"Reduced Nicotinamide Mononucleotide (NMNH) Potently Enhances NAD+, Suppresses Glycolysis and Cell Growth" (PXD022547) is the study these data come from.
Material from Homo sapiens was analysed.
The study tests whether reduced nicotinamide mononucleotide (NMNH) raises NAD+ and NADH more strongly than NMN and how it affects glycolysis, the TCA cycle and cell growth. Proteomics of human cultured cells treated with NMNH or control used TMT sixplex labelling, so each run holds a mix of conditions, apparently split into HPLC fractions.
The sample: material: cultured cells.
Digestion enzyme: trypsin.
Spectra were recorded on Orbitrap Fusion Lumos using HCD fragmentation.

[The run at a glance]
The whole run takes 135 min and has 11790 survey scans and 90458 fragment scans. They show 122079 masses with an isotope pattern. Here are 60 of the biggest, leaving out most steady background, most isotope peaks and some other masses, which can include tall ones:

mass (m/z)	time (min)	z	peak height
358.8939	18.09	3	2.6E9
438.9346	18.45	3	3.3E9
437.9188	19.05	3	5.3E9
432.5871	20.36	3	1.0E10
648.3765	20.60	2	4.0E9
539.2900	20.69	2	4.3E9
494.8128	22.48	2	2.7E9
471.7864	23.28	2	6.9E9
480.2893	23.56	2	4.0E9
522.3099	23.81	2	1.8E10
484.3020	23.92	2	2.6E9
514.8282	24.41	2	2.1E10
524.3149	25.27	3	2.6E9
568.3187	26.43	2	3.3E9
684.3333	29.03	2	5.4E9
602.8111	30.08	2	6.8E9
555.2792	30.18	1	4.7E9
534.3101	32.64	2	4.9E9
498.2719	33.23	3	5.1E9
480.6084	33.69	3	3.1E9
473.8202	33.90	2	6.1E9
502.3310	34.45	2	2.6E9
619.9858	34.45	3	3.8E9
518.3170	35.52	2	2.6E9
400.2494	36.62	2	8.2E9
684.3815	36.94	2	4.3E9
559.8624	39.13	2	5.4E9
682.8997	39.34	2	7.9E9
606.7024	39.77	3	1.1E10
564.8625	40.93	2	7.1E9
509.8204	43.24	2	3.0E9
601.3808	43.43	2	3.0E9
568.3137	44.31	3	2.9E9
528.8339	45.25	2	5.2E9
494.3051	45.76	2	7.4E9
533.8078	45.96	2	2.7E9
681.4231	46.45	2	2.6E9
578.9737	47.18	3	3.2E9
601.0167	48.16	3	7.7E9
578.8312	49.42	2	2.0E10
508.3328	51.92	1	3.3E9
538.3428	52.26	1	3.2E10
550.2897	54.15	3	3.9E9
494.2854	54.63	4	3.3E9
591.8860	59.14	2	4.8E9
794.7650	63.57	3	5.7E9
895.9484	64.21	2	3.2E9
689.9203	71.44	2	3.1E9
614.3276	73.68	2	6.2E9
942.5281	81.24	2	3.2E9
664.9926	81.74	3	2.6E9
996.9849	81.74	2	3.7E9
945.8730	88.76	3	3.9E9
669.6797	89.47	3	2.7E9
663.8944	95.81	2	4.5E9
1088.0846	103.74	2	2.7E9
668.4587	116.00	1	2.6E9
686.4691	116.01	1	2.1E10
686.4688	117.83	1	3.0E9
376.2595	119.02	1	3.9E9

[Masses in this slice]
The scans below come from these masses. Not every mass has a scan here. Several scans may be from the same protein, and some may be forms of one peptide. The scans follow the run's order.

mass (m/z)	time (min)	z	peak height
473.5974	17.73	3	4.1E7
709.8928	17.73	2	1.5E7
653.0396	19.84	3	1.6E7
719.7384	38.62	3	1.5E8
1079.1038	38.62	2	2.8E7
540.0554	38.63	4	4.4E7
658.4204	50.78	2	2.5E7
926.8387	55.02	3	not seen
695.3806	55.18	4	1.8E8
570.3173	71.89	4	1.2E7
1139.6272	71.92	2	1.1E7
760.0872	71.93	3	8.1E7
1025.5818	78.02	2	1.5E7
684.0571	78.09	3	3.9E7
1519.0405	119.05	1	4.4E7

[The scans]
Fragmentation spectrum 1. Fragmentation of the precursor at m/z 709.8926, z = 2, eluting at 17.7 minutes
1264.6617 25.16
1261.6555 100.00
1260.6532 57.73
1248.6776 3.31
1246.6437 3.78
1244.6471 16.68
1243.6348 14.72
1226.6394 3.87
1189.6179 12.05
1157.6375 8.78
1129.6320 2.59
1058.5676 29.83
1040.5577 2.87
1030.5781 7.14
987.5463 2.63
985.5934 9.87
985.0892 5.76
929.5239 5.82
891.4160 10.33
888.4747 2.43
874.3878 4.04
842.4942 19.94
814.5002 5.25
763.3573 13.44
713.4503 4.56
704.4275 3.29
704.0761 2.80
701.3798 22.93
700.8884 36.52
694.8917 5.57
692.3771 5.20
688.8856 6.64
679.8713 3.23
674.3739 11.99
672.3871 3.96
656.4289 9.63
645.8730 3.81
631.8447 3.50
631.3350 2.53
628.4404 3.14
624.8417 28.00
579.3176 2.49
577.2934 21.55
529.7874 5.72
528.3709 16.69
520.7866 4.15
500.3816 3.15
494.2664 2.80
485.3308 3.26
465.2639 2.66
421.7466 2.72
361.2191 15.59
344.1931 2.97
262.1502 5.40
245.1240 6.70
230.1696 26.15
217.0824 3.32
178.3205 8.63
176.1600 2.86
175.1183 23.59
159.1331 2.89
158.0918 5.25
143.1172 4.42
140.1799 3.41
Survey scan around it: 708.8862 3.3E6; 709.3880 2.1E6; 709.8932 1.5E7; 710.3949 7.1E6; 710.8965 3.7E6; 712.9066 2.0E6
Best match: AVK[+229.1629]QGESEVSR (prob. 99%)
Protein: Cytoskeleton-associated protein 4 (CKAP4, Q07065)
Ion assignments: 143.1172 is a2 | 158.0918 is y1-NH3 | 175.1183 is y1 | 217.0824 is internal-ES | 230.1696 is tag ion | 245.1240 is y2-NH3 | 262.1502 is y2 | 344.1931 is y3-NH3 | 361.2191 is y3 | 421.7466 is b6^2 | 465.2639 is b7^2 | 520.7866 is b8-H2O^2 | 528.3709 is b3 | 529.7874 is b8^2 | 577.2934 is y5 | 579.3176 is b9^2 | 624.8417 is y9^2 | 656.4289 is b4 | 672.3871 is internal-K[+229.1629]QGE | 674.3739 is y10^2 | 700.8884 is p-H2O^2 | 701.3798 is p-NH3^2 | 713.4503 is b5 | 763.3573 is y7 | 814.5002 is a6 | 842.4942 is b6 | 874.3878 is y8-NH3 | 891.4160 is y8 | 929.5239 is b7 | 1030.5781 is a8 | 1040.5577 is b8-H2O | 1058.5676 is b8 | 1157.6375 is b9 | 1248.6776 is y9

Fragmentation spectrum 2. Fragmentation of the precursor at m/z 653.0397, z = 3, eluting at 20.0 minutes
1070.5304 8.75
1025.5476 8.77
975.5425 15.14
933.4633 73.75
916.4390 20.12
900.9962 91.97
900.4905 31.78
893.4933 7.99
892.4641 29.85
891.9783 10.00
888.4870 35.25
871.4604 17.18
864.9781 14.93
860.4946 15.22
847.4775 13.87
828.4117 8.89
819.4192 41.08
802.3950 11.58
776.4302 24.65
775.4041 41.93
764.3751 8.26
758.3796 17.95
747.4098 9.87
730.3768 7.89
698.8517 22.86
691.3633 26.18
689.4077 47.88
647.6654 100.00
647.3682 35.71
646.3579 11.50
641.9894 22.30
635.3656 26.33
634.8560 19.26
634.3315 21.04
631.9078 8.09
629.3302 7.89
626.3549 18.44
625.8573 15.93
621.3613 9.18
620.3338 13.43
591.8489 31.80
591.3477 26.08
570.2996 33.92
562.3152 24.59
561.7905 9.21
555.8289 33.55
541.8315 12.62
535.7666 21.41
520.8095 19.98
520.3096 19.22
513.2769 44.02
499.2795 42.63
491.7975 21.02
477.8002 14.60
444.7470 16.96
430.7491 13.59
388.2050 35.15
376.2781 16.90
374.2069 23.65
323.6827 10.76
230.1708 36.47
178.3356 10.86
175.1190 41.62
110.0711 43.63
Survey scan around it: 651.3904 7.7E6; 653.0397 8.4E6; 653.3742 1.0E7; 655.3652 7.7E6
Best match: [+229.1629]-GSK[+229.1629]GGHGAASPSEK[+229.1629] (prob. 90%)
Protein: Cytoskeleton-associated protein 4 (CKAP4, Q07065)
Ion assignments: 110.0711 is immonium H | 230.1708 is tag ion | 376.2781 is y1 | 491.7975 is b6^2 | 520.3096 is b7^2 | 520.8095 is b7^2+i | 555.8289 is b8^2 | 591.3477 is b9^2 | 591.8489 is b9^2+i | 625.8573 is b10-H2O^2 | 626.3549 is b10-NH3^2 | 647.3682 is p-NH3^3 | 689.4077 is y4 | 847.4775 is y6 | 975.5425 is y8

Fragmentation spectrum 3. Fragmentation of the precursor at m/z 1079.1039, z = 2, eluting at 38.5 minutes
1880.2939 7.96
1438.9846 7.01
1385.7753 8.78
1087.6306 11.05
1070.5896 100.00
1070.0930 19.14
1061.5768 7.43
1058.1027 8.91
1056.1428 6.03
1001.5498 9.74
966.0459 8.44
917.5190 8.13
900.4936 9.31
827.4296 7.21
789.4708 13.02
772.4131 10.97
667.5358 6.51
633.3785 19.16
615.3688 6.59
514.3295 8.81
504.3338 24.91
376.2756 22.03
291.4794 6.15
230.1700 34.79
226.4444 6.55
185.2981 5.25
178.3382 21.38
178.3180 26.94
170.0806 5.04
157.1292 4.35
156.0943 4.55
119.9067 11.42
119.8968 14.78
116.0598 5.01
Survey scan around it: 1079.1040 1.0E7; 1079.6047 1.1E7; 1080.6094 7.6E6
Best match: [+229.1629]-QREELGQGLQGVEQK[+229.1629] (prob. 99%)
Protein: Cytoskeleton-associated protein 4 (CKAP4, Q07065)
Ion assignments: 230.1700 is tag ion | 376.2756 is y1 | 504.3338 is y2 | 514.3295 is b2 | 615.3688 is a3 | 633.3785 is y3 | 772.4131 is b4 | 789.4708 is y5 | 827.4296 is b13^2 | 900.4936 is y14^2 | 917.5190 is y6 | 1070.0930 is p-H2O^2 | 1070.5896 is b7 | 1087.6306 is y8 | 1385.7753 is y11

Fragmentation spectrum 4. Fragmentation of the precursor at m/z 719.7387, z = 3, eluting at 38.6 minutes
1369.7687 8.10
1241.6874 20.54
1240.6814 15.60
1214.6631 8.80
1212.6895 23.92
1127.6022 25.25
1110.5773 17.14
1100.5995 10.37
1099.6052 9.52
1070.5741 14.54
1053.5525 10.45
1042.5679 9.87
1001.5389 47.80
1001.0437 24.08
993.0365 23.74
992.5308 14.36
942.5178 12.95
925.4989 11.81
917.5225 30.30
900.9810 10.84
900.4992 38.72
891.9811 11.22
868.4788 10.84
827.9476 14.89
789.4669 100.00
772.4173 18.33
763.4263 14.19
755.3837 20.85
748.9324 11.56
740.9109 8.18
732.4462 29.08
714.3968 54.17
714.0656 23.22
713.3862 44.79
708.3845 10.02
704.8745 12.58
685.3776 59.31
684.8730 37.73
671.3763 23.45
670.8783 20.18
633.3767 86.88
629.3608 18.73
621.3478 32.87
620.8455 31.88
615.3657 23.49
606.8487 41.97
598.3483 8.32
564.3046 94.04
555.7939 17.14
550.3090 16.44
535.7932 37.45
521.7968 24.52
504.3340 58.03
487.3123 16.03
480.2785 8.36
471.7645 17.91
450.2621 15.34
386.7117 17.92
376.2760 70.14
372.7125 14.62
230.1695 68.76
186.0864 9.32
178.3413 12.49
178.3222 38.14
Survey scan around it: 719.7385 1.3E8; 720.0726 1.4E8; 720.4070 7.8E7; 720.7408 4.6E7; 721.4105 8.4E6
Same neutral mass as scan 3, in a different charge state and at about the same time. Recurring here: that scan's b4, b7, y1, y2, y3, y5, y6 and y14^2.
Best match: [+229.1629]-QREELGQGLQGVEQK[+229.1629] (prob. 99%)
Protein: Cytoskeleton-associated protein 4 (CKAP4, Q07065)
Ion assignments: 186.0864 is internal-GQ | 230.1695 is tag ion | 376.2760 is y1 | 386.7117 is b4^2 | 450.2621 is y6-H2O^2 | 471.7645 is b6^2 | 487.3123 is y2-NH3 | 504.3340 is y2 | 535.7932 is b7^2 | 555.7939 is b8-NH3^2 | 564.3046 is b8^2 | 615.3657 is y3-H2O | 620.8455 is b9^2 | 621.3478 is b9^2+i | 633.3767 is y3 | 684.8730 is b10^2 | 685.3776 is b10^2+i | 704.8745 is b11-NH3^2 | 713.3862 is b11^2 | 714.0656 is p-NH3^3 | 714.3968 is p-NH3^3+i | 732.4462 is y4 | 755.3837 is b4-NH3 | 772.4173 is b4 | 789.4669 is y5 | 868.4788 is b5-NH3 | 891.9811 is y14-NH3^2 | 900.4992 is y14^2 | 917.5225 is y6 | 925.4989 is b6-NH3 | 942.5178 is b6 | 1053.5525 is b7-NH3 | 1070.5741 is b7 | 1099.6052 is a8 | 1100.5995 is a8+i | 1110.5773 is b8-NH3 | 1127.6022 is b8 | 1212.6895 is a9 | 1240.6814 is b9 | 1241.6874 is b9+i

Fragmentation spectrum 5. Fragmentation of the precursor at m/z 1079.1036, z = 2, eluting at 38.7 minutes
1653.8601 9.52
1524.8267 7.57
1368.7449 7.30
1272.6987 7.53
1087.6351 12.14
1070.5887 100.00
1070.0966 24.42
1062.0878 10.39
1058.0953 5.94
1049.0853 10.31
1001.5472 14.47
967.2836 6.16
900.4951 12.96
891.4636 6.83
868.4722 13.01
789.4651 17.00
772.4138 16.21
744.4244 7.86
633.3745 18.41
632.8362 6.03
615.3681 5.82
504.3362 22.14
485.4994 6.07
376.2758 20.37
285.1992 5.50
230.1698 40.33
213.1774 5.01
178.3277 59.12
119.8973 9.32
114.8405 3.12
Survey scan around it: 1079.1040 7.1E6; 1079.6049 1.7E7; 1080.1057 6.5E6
Same precursor as scan 3 and at about the same time. Recurring here: scan 3's b4, b7, y1, y2, y3, y5, y8 and y14^2.
Best match: [+229.1629]-QREELGQGLQGVEQK[+229.1629] (prob. 99%)
Protein: Cytoskeleton-associated protein 4 (CKAP4, Q07065)
Ion assignments: 230.1698 is tag ion | 376.2758 is y1 | 504.3362 is y2 | 615.3681 is a3 | 633.3745 is y3 | 772.4138 is b4 | 789.4651 is y5 | 868.4722 is b5-NH3 | 891.4636 is b14^2 | 900.4951 is y14^2 | 1070.0966 is p-H2O^2 | 1070.5887 is b7 | 1087.6351 is y8 | 1272.6987 is y10 | 1368.7449 is b10 | 1524.8267 is b12 | 1653.8601 is b13

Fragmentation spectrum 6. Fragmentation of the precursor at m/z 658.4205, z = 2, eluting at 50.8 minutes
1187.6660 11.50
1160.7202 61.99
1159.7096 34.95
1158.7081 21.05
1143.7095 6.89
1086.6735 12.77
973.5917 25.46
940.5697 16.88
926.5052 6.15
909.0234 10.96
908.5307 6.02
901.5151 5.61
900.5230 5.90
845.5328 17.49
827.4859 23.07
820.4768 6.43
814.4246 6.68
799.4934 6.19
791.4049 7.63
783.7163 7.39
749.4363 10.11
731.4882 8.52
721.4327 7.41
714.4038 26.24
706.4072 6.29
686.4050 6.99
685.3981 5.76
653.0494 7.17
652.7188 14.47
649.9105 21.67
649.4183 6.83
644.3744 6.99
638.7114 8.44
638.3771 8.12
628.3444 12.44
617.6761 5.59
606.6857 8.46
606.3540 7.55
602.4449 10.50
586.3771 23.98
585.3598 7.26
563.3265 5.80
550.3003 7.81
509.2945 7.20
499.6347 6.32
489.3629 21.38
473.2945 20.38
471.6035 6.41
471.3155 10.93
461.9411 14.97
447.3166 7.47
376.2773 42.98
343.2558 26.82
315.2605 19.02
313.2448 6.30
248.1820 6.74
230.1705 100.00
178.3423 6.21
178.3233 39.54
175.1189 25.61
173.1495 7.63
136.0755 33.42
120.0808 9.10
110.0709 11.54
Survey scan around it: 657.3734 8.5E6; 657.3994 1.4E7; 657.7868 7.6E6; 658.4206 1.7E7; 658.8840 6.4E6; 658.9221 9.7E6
Best match: [+229.1629]-LQNEILK[+229.1629] (prob. 99%)
Protein: Cytoskeleton-associated protein 4 (CKAP4, Q07065)
Ion assignments: 230.1705 is tag ion | 315.2605 is a1 | 343.2558 is b1 | 376.2773 is y1 | 471.3155 is b2 | 489.3629 is y2 | 585.3598 is b3 | 602.4449 is y3 | 649.4183 is p-H2O^2 | 649.9105 is p-NH3^2 | 686.4050 is a4 | 714.4038 is b4 | 731.4882 is y4 | 799.4934 is a5 | 827.4859 is b5 | 845.5328 is y5 | 940.5697 is b6 | 973.5917 is y6

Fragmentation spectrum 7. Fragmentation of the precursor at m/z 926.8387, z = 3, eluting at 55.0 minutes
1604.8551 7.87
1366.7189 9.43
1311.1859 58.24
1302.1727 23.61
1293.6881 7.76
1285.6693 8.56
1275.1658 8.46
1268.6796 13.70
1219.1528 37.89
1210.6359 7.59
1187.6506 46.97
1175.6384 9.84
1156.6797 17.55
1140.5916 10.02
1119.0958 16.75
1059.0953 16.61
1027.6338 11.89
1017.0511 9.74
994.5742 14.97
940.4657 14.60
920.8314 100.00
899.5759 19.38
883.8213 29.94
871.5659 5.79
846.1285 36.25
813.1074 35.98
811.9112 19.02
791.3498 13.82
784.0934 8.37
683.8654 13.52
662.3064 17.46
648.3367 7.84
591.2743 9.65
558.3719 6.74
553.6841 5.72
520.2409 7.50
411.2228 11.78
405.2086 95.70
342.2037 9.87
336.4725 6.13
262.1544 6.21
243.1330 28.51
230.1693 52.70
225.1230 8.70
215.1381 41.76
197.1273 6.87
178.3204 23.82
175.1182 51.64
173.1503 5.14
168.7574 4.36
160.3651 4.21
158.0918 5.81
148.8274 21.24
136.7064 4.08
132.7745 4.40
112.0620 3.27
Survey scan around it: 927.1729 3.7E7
Best match: ELVSLK[+229.1629]QEQQAFK[+229.1629]EAADTER (prob. 99%)
Protein: Cytoskeleton-associated protein 4 (CKAP4, Q07065)
Ion assignments: 158.0918 is y1-NH3 | 175.1182 is y1 | 215.1381 is a2 | 225.1230 is b2-H2O | 230.1693 is tag ion | 243.1330 is b2 | 342.2037 is b3 | 405.2086 is y3 | 411.2228 is b4-H2O | 520.2409 is y4 | 591.2743 is y5 | 648.3367 is y9^2 | 662.3064 is y6 | 683.8654 is y10^2 | 791.3498 is y7 | 811.9112 is y12^2 | 813.1074 is y17^3 | 846.1285 is y18^3 | 883.8213 is y19^3 | 899.5759 is b6 | 920.8314 is p-H2O^3 | 940.4657 is y14^2 | 994.5742 is b13^2 | 1027.6338 is b7 | 1059.0953 is b14^2 | 1119.0958 is y15^2 | 1156.6797 is b8 | 1175.6384 is y16^2 | 1187.6506 is b17^2 | 1210.6359 is y17-NH3^2 | 1219.1528 is y17^2 | 1268.6796 is y18^2 | 1293.6881 is b19-H2O^2 | 1366.7189 is y10

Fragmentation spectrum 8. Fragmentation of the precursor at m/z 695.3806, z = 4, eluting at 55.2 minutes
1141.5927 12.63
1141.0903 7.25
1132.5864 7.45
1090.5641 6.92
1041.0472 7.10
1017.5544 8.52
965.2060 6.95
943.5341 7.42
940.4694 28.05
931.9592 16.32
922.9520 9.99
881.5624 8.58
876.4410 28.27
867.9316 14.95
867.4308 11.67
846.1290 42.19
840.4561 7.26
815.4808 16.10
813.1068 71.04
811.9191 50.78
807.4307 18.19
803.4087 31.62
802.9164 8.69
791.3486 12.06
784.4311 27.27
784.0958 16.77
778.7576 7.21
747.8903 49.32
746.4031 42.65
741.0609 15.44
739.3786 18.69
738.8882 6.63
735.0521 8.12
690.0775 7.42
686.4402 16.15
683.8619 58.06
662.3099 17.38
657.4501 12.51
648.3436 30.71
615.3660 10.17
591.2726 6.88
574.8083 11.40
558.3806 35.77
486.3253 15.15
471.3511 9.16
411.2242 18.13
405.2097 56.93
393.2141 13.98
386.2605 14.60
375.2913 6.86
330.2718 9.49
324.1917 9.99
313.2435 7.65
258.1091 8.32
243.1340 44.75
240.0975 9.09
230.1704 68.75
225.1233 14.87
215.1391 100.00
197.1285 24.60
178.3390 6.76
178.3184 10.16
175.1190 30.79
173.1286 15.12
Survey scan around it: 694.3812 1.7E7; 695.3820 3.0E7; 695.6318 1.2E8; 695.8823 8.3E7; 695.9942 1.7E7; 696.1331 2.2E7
Same neutral mass as scan 7, at another charge and at about the same time. Shared peaks include that scan's y6, y7, y9^2, y10^2, y12^2, y14^2, y17^3 and y18^3.
Best match: ELVSLK[+229.1629]QEQQAFK[+229.1629]EAADTER (prob. 99%)
Protein: Cytoskeleton-associated protein 4 (CKAP4, Q07065)
Ion assignments: 175.1190 is y1 | 215.1391 is a2 | 225.1233 is b2-H2O | 230.1704 is tag ion | 240.0975 is internal-QE-H2O | 243.1340 is b2 | 258.1091 is internal-QE | 324.1917 is b3-H2O | 405.2097 is y3 | 411.2242 is b4-H2O | 471.3511 is internal-LK[+229.1629] | 486.3253 is internal-K[+229.1629]Q | 558.3806 is internal-SLK[+229.1629] | 574.8083 is y8^2 | 591.2726 is y5 | 615.3660 is internal-K[+229.1629]QE | 648.3436 is y9^2 | 657.4501 is internal-VSLK[+229.1629] | 662.3099 is y6 | 683.8619 is y10^2 | 686.4402 is internal-SLK[+229.1629]Q | 738.8882 is y11-H2O^2 | 739.3786 is y11-NH3^2 | 746.4031 is y15^3 | 747.8903 is y11^2 | 784.0958 is y16^3 | 784.4311 is y16^3+i | 791.3486 is y7 | 802.9164 is y12-H2O^2 | 803.4087 is y12-NH3^2 | 811.9191 is y12^2 | 813.1068 is y17^3 | 846.1290 is y18^3 | 867.4308 is y13-H2O^2 | 867.9316 is y13-NH3^2 | 876.4410 is y13^2 | 881.5624 is b6-H2O | 931.9592 is y14-NH3^2 | 940.4694 is y14^2

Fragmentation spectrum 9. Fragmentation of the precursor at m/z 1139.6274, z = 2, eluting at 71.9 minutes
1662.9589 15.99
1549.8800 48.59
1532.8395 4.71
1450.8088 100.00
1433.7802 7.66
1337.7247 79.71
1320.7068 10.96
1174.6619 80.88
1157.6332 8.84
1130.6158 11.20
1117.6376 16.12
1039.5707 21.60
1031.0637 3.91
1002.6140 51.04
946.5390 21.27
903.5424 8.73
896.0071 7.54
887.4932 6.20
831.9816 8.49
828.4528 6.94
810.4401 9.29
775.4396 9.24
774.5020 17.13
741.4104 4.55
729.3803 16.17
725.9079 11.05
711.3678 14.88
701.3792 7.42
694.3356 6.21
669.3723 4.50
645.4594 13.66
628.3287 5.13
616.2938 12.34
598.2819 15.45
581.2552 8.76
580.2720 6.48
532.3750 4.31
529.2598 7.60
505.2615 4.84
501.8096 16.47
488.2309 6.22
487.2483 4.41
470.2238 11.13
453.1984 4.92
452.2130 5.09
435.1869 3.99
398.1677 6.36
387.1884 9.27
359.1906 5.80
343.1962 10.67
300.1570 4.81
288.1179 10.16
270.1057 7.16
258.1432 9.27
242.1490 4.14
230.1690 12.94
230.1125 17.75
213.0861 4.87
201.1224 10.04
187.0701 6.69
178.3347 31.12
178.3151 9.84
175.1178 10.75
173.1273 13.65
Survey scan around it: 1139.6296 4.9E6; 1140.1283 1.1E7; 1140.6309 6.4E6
Best match: SLGETQLVLYGDVEELK[+229.1629]R (prob. 99%)
Protein: Cytoskeleton-associated protein 4 (CKAP4, Q07065)
Ion assignments: 173.1273 is a2 | 175.1178 is y1 | 187.0701 is internal-GE | 201.1224 is b2 | 230.1125 is internal-TQ | 230.1690 is tag ion | 242.1490 is internal-QL | 258.1432 is b3 | 270.1057 is internal-GET-H2O | 288.1179 is internal-GET | 300.1570 is internal-LGE | 343.1962 is internal-TQL | 359.1906 is a4 | 387.1884 is b4 | 435.1869 is internal-YGDV | 470.2238 is b5-H2O | 488.2309 is b5 | 532.3750 is y2 | 598.2819 is b6-H2O | 616.2938 is b6 | 645.4594 is y3 | 669.3723 is y9^2 | 701.3792 is a7 | 711.3678 is b7-H2O | 725.9079 is y10^2 | 729.3803 is b7 | 774.5020 is y4 | 775.4396 is y11^2 | 810.4401 is b8-H2O | 828.4528 is b8 | 831.9816 is y12^2 | 887.4932 is y13-NH3^2 | 896.0071 is y13^2 | 903.5424 is y5 | 946.5390 is y14^2 | 1002.6140 is y6 | 1031.0637 is y16-NH3^2 | 1039.5707 is y16^2 | 1117.6376 is y7 | 1130.6158 is p-H2O^2 | 1157.6332 is y8-NH3 | 1174.6619 is y8 | 1320.7068 is y9-NH3 | 1337.7247 is y9 | 1433.7802 is y10-NH3 | 1450.8088 is y10 | 1532.8395 is y11-NH3 | 1549.8800 is y11 | 1662.9589 is y12

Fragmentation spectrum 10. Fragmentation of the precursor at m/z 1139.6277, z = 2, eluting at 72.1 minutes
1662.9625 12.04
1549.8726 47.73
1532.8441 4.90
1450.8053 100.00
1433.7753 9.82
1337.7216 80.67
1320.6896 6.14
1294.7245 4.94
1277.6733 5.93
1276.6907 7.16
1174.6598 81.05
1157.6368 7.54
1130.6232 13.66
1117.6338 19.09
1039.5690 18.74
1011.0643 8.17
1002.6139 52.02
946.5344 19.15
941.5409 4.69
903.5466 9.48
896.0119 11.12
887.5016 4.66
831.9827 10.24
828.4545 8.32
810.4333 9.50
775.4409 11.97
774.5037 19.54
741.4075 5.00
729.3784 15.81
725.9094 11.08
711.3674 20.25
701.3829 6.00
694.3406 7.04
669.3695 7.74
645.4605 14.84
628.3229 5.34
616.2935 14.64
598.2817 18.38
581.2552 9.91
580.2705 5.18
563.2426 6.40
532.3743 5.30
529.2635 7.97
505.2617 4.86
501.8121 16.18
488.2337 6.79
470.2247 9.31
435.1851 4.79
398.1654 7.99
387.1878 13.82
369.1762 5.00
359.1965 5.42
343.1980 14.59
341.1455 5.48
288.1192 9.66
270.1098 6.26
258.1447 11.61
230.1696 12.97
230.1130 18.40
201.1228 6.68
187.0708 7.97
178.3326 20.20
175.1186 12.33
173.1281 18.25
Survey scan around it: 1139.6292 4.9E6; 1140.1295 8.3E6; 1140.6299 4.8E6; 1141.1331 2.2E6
Same precursor as scan 9 and at about the same time. Shared peaks include scan 9's y10^2, y11, y11^2, y12, y12^2, y13^2, y14^2 and y16^2.
Best match: SLGETQLVLYGDVEELK[+229.1629]R (prob. 99%)
Protein: Cytoskeleton-associated protein 4 (CKAP4, Q07065)
Ion assignments: 173.1281 is a2 | 175.1186 is y1 | 187.0708 is internal-GE | 201.1228 is b2 | 230.1130 is internal-TQ | 230.1696 is tag ion | 258.1447 is b3 | 270.1098 is internal-GET-H2O | 288.1192 is internal-GET | 343.1980 is internal-TQL | 369.1762 is b4-H2O | 387.1878 is b4 | 435.1851 is internal-YGDV | 470.2247 is b5-H2O | 488.2337 is b5 | 532.3743 is y2 | 598.2817 is b6-H2O | 616.2935 is b6 | 645.4605 is y3 | 669.3695 is y9^2 | 701.3829 is a7 | 711.3674 is b7-H2O | 725.9094 is y10^2 | 729.3784 is b7 | 774.5037 is y4 | 775.4409 is y11^2 | 810.4333 is b8-H2O | 828.4545 is b8 | 831.9827 is y12^2 | 887.5016 is y13-NH3^2 | 896.0119 is y13^2 | 903.5466 is y5 | 941.5409 is b9 | 946.5344 is y14^2 | 1002.6139 is y6 | 1011.0643 is y15^2 | 1039.5690 is y16^2 | 1117.6338 is y7 | 1130.6232 is p-H2O^2 | 1157.6368 is y8-NH3 | 1174.6598 is y8 | 1320.6896 is y9-NH3 | 1337.7216 is y9 | 1433.7753 is y10-NH3 | 1450.8053 is y10 | 1532.8441 is y11-NH3 | 1549.8726 is y11 | 1662.9625 is y12

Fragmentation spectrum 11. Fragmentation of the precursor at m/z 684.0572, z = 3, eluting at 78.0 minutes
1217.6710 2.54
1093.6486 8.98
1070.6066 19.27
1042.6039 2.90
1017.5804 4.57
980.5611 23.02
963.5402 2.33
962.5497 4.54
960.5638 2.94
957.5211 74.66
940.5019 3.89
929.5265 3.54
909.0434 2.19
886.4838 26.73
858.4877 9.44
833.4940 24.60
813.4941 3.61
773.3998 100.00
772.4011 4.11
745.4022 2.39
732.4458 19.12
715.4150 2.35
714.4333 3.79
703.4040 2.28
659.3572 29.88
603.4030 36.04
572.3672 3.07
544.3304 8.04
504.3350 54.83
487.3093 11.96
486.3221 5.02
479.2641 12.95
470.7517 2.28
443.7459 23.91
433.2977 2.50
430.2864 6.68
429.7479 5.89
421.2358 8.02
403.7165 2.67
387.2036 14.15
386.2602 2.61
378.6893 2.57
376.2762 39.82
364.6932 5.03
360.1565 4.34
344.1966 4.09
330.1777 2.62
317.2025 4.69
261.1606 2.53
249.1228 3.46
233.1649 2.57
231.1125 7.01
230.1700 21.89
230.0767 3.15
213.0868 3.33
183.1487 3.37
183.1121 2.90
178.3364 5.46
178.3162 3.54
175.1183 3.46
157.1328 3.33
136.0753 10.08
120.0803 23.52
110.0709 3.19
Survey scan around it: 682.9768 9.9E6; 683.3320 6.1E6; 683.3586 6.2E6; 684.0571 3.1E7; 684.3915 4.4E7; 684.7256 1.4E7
Best match: [+229.1629]-SINDNIAIFTEVQK[+229.1629] (prob. 99%)
Protein: Cytoskeleton-associated protein 4 (CKAP4, Q07065)
Ion assignments: 120.0803 is immonium F | 230.0767 is internal-ND | 230.1700 is tag ion | 231.1125 is internal-FT-H2O | 233.1649 is internal-IF-CO | 249.1228 is internal-FT | 261.1606 is internal-IF | 317.2025 is b1 | 376.2762 is y1 | 430.2864 is b2 | 486.3221 is y2-H2O | 487.3093 is y2-NH3 | 504.3350 is y2 | 544.3304 is b3 | 603.4030 is y3 | 659.3572 is b4 | 714.4333 is y4-H2O | 715.4150 is y4-NH3 | 732.4458 is y4 | 745.4022 is y11-NH3^2 | 773.3998 is b5 | 833.4940 is y5 | 858.4877 is y13-H2O^2 | 886.4838 is b6 | 929.5265 is a7 | 940.5019 is b7-NH3 | 957.5211 is b7 | 962.5497 is y6-H2O | 963.5402 is y6-NH3 | 980.5611 is y6 | 1042.6039 is a8 | 1070.6066 is b8 | 1093.6486 is y7 | 1217.6710 is b9

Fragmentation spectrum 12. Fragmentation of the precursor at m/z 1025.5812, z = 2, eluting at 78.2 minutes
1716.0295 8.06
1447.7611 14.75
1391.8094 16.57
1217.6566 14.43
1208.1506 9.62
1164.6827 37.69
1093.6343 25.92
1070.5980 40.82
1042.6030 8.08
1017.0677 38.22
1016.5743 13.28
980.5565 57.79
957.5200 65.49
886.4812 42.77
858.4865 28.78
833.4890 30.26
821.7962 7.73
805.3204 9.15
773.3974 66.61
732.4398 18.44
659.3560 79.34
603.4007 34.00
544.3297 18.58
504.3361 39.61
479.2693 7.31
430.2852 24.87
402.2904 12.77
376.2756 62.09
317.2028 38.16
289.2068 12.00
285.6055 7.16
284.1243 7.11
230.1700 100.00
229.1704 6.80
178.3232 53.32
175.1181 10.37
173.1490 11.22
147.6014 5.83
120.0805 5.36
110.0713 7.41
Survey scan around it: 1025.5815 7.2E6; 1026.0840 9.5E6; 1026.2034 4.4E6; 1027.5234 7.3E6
The same neutral mass as scan 11, in a different charge state and at about the same time. Shared peaks include scan 11's b9, y1, y2, y3, y4, y5, y6 and y7.
Best match: [+229.1629]-SINDNIAIFTEVQK[+229.1629] (prob. 99%)
Protein: Cytoskeleton-associated protein 4 (CKAP4, Q07065)
Ion assignments: 120.0805 is immonium F | 230.1700 is tag ion | 289.2068 is a1 | 317.2028 is b1 | 376.2756 is y1 | 402.2904 is a2 | 430.2852 is b2 | 504.3361 is y2 | 544.3297 is b3 | 603.4007 is y3 | 659.3560 is b4 | 732.4398 is y4 | 773.3974 is b5 | 833.4890 is y5 | 858.4865 is y13-H2O^2 | 886.4812 is b6 | 957.5200 is b7 | 980.5565 is y6 | 1016.5743 is p-H2O^2 | 1017.0677 is p-NH3^2 | 1042.6030 is a8 | 1070.5980 is b8 | 1093.6343 is y7 | 1164.6827 is y8 | 1217.6566 is b9 | 1391.8094 is y10 | 1447.7611 is b11

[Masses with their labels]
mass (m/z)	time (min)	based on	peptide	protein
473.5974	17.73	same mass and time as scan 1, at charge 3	AVK[+229.1629]QGESEVSR	CKAP4
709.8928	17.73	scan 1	AVK[+229.1629]QGESEVSR	CKAP4
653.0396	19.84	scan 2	[+229.1629]-GSK[+229.1629]GGHGAASPSEK[+229.1629]	CKAP4
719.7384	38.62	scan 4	[+229.1629]-QREELGQGLQGVEQK[+229.1629]	CKAP4
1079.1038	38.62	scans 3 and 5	[+229.1629]-QREELGQGLQGVEQK[+229.1629]	CKAP4
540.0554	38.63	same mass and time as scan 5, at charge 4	[+229.1629]-QREELGQGLQGVEQK[+229.1629]	CKAP4
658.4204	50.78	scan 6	[+229.1629]-LQNEILK[+229.1629]	CKAP4
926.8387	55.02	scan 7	ELVSLK[+229.1629]QEQQAFK[+229.1629]EAADTER	CKAP4
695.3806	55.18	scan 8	ELVSLK[+229.1629]QEQQAFK[+229.1629]EAADTER	CKAP4
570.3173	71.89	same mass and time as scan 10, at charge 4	SLGETQLVLYGDVEELK[+229.1629]R	CKAP4
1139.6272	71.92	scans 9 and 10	SLGETQLVLYGDVEELK[+229.1629]R	CKAP4
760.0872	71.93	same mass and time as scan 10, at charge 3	SLGETQLVLYGDVEELK[+229.1629]R	CKAP4
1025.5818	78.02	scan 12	[+229.1629]-SINDNIAIFTEVQK[+229.1629]	CKAP4
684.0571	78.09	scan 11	[+229.1629]-SINDNIAIFTEVQK[+229.1629]	CKAP4
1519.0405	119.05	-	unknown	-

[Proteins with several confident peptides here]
- Scans 1, 2, 3, 4, 5, 6, 7, 8, 9, 10, 11 and 12: 7 peptides of Cytoskeleton-associated protein 4 (CKAP4, Q07065). These scans cover residues 8-21, 147-161, 189-199, 207-213, 247-260, 327-346 and 474-491 of its 602 residues.